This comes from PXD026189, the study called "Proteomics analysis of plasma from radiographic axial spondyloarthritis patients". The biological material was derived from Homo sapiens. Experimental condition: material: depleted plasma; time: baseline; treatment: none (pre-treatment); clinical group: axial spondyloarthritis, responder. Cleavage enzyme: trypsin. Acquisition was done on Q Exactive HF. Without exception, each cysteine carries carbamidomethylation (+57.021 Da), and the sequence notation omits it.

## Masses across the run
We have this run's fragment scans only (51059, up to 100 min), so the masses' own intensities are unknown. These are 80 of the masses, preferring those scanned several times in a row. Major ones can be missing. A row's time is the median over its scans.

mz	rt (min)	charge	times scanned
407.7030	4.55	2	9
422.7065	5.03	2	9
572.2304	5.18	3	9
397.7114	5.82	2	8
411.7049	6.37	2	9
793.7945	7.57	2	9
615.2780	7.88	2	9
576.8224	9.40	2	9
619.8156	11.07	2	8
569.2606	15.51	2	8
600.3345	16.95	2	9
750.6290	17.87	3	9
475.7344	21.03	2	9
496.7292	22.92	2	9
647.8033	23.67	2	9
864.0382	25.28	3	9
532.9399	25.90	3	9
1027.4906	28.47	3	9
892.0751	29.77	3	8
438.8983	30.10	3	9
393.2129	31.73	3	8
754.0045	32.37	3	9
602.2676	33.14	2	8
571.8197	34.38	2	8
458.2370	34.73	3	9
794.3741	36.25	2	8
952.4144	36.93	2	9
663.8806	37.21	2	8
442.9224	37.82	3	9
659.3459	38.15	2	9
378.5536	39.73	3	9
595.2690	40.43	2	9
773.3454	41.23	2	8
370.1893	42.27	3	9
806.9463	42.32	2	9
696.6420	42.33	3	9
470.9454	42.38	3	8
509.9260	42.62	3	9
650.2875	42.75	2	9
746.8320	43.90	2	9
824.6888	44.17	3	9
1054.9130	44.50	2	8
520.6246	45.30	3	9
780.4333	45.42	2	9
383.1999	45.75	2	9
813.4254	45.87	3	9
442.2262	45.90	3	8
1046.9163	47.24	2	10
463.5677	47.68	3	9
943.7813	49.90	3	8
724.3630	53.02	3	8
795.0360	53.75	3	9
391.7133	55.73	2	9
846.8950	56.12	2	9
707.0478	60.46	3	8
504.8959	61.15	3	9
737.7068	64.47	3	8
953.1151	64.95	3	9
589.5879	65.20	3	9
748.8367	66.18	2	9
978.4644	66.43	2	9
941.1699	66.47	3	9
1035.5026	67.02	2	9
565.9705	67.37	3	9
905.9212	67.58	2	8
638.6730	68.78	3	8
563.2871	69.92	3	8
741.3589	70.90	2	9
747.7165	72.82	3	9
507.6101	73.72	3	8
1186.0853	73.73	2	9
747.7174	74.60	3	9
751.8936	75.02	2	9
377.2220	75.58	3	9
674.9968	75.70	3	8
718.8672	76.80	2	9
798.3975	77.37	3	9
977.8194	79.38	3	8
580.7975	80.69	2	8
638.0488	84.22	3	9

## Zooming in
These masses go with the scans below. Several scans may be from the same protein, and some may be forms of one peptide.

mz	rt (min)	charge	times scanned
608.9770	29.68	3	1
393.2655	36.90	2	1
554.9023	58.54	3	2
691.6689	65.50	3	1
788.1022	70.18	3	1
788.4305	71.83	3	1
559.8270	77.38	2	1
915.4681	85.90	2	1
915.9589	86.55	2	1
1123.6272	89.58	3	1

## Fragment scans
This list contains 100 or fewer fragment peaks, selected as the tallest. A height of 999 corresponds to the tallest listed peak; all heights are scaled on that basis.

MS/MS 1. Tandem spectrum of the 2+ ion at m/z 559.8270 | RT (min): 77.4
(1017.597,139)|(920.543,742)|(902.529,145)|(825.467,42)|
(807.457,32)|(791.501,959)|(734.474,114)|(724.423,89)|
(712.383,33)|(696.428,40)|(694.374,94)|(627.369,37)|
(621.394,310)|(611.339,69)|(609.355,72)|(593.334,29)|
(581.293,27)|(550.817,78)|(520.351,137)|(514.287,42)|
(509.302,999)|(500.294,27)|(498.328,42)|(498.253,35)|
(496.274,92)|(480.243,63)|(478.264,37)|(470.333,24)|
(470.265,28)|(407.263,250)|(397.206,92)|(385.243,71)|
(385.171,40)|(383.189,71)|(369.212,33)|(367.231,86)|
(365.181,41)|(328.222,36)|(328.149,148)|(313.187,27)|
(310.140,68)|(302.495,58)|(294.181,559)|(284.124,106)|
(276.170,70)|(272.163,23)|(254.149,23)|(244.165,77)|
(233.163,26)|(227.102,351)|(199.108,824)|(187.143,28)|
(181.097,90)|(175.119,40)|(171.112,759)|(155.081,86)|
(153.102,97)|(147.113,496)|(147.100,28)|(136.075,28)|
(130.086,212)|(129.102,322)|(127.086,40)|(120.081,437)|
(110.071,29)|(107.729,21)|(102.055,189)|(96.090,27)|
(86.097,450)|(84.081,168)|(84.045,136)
Putative peptide: TPEGLTLLFK (prob. 99%)
Fragment annotation:
ion	m/z
y9 2+	509.302
y7	791.501
b2	199.108
a2	171.112
y8	920.543
y2	294.181
y1	147.113
imm L/I	86.097
imm F	120.081
int PE	227.102
y1-H2O	129.102
y5	621.394
y3	407.263
y1-NH3	130.086
imm E	102.055
imm K-NH3	84.081
b3	328.149
y8-H2O	902.529
y9	1017.597
y4	520.351
imm E-H2O	84.045
y6	734.474
int PEG	284.124
b7-H2O	694.374
int PEGL	397.206
b2-H2O	181.097
p-H2O 2+	550.817
int GLTL	385.243
y2-H2O	276.170
int PEGLTL	611.339
b3-H2O	310.140
b5-H2O	480.243
b8	825.467
b4	385.171
int LTL	328.222
b5	498.253
b7	712.383
b8-H2O	807.457
b6-H2O	581.293
y9-H2O 2+	500.294

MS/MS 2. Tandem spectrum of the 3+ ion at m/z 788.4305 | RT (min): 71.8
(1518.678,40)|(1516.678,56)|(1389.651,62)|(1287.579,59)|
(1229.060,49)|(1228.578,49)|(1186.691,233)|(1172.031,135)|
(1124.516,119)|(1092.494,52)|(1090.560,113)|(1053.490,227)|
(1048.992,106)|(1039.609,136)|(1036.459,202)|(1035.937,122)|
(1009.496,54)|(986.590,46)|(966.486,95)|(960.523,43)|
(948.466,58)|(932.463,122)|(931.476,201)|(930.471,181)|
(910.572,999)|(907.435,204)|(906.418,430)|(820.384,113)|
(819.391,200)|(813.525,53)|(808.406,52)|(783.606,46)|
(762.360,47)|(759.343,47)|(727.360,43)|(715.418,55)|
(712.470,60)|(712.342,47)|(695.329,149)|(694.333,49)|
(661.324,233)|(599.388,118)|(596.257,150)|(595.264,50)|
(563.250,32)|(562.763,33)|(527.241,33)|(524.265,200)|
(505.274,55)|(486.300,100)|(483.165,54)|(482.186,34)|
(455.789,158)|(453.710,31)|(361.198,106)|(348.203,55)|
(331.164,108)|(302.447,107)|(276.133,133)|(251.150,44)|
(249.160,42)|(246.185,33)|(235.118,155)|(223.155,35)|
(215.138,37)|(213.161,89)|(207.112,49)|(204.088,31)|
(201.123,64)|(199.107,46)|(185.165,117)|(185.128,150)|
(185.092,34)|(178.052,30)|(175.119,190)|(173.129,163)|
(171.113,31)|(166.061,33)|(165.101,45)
Putative peptide: AIMEKLEM[+15.9949]SKFQ[+0.9840]PTLLTLPR (prob. 60%); alternatively AIM[+15.9949]EKLEMSKFQ[+0.9840]PTLLTLPR (prob. 30%)
Fragment annotation (first sequence):
ion	m/z
y8	910.572
y10	1186.691
y1	175.119
y8 2+	455.789
b2	185.128
y9	1039.609
y5	599.388
y4	486.300
y6	712.470
y7	813.525
b12 2+	727.360

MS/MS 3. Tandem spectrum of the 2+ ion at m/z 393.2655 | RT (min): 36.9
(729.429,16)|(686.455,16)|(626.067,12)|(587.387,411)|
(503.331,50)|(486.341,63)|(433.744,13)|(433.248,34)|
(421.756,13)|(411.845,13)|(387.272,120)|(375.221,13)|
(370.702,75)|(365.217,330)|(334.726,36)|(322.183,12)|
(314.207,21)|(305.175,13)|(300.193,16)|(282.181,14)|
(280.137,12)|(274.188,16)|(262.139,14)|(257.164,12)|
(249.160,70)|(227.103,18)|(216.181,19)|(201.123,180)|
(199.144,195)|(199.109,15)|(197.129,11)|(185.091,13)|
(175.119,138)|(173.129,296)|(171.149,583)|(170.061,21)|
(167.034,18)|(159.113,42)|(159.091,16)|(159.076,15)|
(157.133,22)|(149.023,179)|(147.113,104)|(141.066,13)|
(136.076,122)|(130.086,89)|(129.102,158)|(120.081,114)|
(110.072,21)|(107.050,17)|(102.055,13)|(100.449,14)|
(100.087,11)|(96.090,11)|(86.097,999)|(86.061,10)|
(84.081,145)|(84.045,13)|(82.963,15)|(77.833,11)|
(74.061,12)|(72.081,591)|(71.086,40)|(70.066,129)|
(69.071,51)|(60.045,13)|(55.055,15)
Putative peptide: VVTVLVR (prob. 99%)
Fragment annotation:
ion	m/z
imm L/I	86.097
imm V	72.081
a2	171.149
y5	587.387
int VT-CO	173.129
b2	199.144
int VT	201.123
y1	175.119
y3	387.272
y4	486.341
y6-H2O 2+	334.726
int TVL	314.207
y2	274.188
y6	686.455
b3	300.193
b3-H2O	282.181
y2-NH3	257.164
imm T	74.061

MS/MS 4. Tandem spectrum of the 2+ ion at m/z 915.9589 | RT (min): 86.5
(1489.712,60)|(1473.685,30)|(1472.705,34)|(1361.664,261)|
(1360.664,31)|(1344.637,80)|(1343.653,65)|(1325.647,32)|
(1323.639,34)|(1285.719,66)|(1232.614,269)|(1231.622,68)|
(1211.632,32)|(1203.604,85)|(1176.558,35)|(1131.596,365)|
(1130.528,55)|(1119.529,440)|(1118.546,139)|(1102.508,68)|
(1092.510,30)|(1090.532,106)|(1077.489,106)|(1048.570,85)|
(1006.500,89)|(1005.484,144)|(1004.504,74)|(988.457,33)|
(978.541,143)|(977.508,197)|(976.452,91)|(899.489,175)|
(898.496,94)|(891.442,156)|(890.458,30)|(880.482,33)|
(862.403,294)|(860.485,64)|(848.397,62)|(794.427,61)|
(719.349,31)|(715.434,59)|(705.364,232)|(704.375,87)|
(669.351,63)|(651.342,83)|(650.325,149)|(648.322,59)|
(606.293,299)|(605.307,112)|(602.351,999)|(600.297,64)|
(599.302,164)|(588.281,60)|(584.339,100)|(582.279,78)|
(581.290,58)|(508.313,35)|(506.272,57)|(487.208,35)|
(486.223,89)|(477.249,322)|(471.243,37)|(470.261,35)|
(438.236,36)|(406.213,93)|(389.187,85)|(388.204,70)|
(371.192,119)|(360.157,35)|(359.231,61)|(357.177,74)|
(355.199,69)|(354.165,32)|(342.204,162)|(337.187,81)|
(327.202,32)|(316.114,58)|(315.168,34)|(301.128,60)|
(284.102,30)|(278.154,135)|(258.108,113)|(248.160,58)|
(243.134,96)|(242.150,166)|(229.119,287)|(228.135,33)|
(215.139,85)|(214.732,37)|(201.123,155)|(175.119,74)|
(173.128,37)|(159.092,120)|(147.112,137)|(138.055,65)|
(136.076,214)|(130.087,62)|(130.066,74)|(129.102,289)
Putative peptide: LDLQEINNWVQ[+0.9840]AQMK (prob. 98%)
Fragment annotation:
ion	m/z
y9	1119.529
y4	477.249
y5	606.293
y1-H2O	129.102
b2	229.119
y10	1232.614
y11	1361.664
y6	705.364
b5	599.302
b3	342.204
y7	891.442
a2	201.123
y8	1005.484
y1	147.112
y2	278.154
imm W	159.092
int LQE	371.192
y3	406.213
int DLQE	486.223
y3-NH3	389.187
y11-NH3	1344.637
b5-NH3	582.279
int DLQ	357.177
y3-H2O	388.204
y9-NH3	1102.508
y11-H2O	1343.653
y1-NH3	130.087
y12	1489.712
b5-H2O	581.290
b4	470.261
y8-NH3	988.457

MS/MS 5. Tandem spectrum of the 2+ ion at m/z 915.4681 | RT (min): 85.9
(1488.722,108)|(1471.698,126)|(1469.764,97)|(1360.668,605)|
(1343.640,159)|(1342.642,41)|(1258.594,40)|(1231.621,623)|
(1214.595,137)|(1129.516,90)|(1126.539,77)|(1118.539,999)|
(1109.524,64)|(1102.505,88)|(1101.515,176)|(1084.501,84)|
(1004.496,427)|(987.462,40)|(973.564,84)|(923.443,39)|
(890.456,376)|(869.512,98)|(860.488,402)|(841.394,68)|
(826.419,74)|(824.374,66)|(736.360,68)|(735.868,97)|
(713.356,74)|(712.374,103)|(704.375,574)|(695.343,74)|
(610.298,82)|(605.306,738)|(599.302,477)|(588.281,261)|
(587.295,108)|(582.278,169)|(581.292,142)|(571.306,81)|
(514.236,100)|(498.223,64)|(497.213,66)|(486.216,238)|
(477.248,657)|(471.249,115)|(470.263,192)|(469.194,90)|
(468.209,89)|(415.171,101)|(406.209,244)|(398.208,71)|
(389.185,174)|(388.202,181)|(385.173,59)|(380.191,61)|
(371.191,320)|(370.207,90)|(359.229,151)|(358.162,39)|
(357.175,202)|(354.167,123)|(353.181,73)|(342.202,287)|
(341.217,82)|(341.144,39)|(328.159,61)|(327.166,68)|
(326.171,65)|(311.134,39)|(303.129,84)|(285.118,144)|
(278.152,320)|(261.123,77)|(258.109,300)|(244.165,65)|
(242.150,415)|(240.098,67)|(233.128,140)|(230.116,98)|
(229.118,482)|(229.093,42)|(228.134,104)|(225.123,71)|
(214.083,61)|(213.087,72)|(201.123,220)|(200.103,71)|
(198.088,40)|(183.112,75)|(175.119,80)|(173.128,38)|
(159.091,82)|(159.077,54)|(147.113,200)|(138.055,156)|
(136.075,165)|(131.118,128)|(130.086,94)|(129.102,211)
Relative to scan 4, the neutral mass is about 0.98 Da lighter. The peaks in common include scan 4's b2, b3, b4, b5, y1, y2, y3 and y4. Shifted by that mass: scan 4's y5 to 605.306, y6 to 704.375, y7 to 890.456, y8 to 1004.496, y9 to 1118.539.
Putative peptide: LDLQEINNWVQAQMK (prob. 99%)
Fragment annotation:
ion	m/z
y9	1118.539
y5	605.306
y4	477.248
y10	1231.621
y11	1360.668
y6	704.375
b2	229.118
b5	599.302
y8	1004.496
int LQ	242.150
y7	890.456
y2	278.152
int LQE	371.191
int QE	258.109
b3	342.202
y5-NH3	588.281
y3	406.209
int DLQE	486.216
a2	201.123
y1-H2O	129.102
int DLQ	357.175
y1	147.113
b4	470.263
y3-H2O	388.202
y9-NH3	1101.515
y3-NH3	389.185
b5-NH3	582.278
y11-NH3	1343.640
b5-H2O	581.292
y10-NH3	1214.595
y12-NH3	1471.698
y12	1488.722
int IN	228.134
int NNW	415.171
int NNWV	514.236
y1-NH3	130.086
imm W	159.091
a5	571.306
y2-NH3	261.123
int LQE-H2O	353.181
int QA	200.103
int QE-H2O	240.098
b9-NH3	1109.524
int QAQ	328.159
int NN	229.093
y8-NH3	987.462
b8-NH3	923.443

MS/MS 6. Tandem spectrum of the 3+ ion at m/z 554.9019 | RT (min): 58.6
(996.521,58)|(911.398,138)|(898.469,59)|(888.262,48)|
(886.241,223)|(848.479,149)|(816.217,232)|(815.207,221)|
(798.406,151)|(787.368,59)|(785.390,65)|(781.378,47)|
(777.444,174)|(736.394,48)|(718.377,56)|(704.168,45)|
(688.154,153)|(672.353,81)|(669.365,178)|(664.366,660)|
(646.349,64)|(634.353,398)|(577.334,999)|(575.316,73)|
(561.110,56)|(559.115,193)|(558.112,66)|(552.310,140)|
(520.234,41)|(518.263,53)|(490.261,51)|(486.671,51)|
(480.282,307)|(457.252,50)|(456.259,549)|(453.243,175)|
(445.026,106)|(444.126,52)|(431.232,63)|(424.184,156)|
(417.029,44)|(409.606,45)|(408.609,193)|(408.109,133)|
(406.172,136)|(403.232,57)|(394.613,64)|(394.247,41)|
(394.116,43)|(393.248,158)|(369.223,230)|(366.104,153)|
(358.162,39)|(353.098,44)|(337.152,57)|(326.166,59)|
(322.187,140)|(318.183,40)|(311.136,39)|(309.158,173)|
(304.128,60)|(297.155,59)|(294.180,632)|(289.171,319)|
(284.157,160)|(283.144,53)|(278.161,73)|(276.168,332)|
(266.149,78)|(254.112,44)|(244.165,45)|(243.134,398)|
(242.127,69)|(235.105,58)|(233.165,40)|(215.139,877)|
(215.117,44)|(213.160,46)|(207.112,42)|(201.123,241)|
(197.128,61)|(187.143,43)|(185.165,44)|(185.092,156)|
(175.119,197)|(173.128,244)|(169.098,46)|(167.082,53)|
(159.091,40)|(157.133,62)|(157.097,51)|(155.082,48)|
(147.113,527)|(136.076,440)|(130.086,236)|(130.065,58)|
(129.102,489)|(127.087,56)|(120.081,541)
Putative peptide: LEDM[+15.9949]EQALSPSVFK with an iron(III) ion in place of three protons (+52.911 Da); the site is not settled (prob. 90%)
Fragment annotation:
ion	m/z
y5	577.334
a2	215.139
y6	664.366
y2	294.180
imm F	120.081
y1	147.113
y1-H2O	129.102
b2	243.134
y2-H2O	276.168
y5 2+	289.171
y4	480.282
int LS-CO	173.128
int LS	201.123
y1-NH3	130.086
b6 iso1	816.217
b7	886.241
b6	815.207
y7	777.444
int PSV	284.157
y3	393.248
int SP	185.092
y8	848.479
int ED[+52.9115]M[+15.9949]	445.026
int PSV-H2O	266.149
b4	558.112
y6-H2O	646.349
int PSVF	431.232
y3 2+	197.128
int SP-H2O	167.082
int SP-CO	157.097

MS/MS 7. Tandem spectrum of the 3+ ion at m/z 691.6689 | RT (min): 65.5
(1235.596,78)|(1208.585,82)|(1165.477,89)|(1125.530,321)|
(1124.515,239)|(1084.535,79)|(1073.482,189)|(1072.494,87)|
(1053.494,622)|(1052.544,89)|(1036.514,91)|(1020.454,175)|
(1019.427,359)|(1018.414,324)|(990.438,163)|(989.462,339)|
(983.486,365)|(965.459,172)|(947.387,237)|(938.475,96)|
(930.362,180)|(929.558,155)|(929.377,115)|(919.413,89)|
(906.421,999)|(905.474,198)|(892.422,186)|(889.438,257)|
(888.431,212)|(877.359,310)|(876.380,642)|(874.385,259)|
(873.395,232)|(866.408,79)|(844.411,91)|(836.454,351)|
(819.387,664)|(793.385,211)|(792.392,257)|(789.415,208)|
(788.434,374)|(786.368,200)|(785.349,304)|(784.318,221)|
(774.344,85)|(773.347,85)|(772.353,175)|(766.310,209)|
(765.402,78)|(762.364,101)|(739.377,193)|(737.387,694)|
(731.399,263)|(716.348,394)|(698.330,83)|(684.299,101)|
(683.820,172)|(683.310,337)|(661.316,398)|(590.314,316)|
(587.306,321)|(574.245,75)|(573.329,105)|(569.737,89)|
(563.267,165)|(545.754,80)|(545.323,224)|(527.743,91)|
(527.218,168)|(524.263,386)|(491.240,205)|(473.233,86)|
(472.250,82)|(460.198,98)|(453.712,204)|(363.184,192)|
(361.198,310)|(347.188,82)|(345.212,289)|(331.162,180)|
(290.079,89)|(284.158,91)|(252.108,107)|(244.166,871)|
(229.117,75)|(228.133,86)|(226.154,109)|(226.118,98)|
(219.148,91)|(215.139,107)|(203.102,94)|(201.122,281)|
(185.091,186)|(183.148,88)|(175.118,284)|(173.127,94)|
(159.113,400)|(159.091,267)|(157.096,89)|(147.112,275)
Putative peptide: no peptide assigned

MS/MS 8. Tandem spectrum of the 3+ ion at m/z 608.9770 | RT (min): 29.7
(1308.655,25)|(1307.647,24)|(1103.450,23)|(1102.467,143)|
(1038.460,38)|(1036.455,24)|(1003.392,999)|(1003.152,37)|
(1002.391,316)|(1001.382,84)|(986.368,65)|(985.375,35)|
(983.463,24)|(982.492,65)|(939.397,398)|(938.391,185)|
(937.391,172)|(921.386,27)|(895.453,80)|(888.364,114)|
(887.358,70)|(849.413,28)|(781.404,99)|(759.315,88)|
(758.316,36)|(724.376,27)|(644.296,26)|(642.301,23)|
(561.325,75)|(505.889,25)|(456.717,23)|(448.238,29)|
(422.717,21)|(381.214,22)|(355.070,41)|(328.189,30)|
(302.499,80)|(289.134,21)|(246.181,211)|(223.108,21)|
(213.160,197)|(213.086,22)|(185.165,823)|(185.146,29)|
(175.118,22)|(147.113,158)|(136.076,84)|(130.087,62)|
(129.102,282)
Putative peptide: KCTKPDLSNGYISDVK (prob. 99%)
Fragment annotation:
ion	m/z
y1-H2O	129.102
y2	246.181
y1	147.113
y7	781.404
imm Y	136.076
y8	895.453
y5	561.325
y9	982.492
y1-NH3	130.087
y4	448.238
y6	724.376
y12 iso1	1308.655
y12	1307.647
b2	289.134

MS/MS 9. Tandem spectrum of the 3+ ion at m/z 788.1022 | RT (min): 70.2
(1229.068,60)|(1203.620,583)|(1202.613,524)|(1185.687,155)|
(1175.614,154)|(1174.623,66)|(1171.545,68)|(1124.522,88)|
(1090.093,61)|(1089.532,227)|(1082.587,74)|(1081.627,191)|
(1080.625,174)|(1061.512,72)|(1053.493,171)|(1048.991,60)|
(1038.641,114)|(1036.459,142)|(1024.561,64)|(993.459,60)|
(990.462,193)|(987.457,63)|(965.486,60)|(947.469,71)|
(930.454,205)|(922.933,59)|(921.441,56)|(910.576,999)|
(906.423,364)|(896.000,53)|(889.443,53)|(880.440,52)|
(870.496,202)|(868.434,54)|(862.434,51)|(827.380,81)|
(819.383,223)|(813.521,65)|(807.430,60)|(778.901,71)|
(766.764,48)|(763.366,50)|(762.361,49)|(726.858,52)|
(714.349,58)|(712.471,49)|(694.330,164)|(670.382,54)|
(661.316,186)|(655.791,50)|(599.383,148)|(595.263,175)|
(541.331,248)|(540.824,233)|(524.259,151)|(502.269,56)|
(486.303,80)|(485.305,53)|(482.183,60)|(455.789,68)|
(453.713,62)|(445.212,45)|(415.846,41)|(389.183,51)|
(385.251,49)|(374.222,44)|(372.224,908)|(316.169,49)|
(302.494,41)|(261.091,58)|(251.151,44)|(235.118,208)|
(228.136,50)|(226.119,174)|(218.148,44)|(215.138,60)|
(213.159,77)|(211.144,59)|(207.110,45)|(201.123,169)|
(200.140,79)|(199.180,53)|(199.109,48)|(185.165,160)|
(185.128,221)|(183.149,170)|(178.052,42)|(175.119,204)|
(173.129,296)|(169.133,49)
Putative peptide: AIMEKLEM[+15.9949]SKFQPTLLTLPR (prob. 98%)
Fragment annotation:
ion	m/z
y8	910.576
b2	185.128
y1	175.119
y10	1185.687
y5	599.383
y9	1038.641
y4	486.303
y8 2+	455.789
y7	813.521
b12 2+	726.858
y3	385.251
y6	712.471
b3	316.169
p-CH4SO 3+	766.764
b4	445.212

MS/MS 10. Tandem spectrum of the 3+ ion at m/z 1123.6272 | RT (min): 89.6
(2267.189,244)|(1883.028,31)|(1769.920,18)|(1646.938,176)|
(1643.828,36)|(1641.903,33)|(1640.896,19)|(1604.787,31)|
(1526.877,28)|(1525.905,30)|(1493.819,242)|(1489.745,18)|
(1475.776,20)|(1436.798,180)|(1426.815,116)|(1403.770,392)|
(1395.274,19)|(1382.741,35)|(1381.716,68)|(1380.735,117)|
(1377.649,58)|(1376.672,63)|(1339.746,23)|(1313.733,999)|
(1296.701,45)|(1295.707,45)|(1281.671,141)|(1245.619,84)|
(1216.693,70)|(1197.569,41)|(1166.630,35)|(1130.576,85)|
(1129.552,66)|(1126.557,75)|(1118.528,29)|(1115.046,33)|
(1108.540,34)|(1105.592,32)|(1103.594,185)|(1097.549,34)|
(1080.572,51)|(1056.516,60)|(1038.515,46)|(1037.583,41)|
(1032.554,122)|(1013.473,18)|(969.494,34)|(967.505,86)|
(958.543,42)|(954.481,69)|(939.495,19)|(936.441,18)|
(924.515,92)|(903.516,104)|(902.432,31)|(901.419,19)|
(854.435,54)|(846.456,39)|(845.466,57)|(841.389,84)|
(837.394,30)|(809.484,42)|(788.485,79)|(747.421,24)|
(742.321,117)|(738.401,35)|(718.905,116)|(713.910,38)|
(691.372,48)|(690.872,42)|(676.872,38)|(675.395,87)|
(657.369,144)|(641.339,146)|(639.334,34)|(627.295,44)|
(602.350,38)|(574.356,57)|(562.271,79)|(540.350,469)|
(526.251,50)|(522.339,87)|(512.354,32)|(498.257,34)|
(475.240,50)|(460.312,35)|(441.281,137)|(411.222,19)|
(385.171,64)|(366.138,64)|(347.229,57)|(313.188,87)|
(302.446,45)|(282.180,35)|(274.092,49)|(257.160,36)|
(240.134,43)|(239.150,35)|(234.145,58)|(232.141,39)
Putative peptide: no reliable match

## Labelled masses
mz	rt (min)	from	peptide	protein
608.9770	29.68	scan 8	KCTKPDLSNGYISDVK	F13B
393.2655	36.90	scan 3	VVTVLVR	DBH
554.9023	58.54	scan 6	LEDM[+15.9949]EQALSPSVFK with an iron(III) ion in place of three protons (+52.911 Da); the site is not settled	SERPING1
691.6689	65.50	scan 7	unknown	-
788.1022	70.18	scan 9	AIMEKLEM[+15.9949]SKFQPTLLTLPR	SERPING1
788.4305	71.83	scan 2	AIMEKLEM[+15.9949]SKFQ[+0.9840]PTLLTLPR (site uncertain)	SERPING1
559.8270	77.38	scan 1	TPEGLTLLFK	DBH
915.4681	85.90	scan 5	LDLQEINNWVQAQMK	SERPINF1
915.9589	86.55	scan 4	LDLQEINNWVQ[+0.9840]AQMK	SERPINF1
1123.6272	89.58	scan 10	unknown	-

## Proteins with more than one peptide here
- Scans 1 and 3: 2 peptides of Dopamine beta-hydroxylase (DBH, P09172). These scans cover residues 139-148 and 420-426 of its 617 residues.
- Scans 2, 6 and 9: 2 peptides of Plasma protease C1 inhibitor (SERPING1, P05155). These scans cover residues 367-400 of its 500 residues.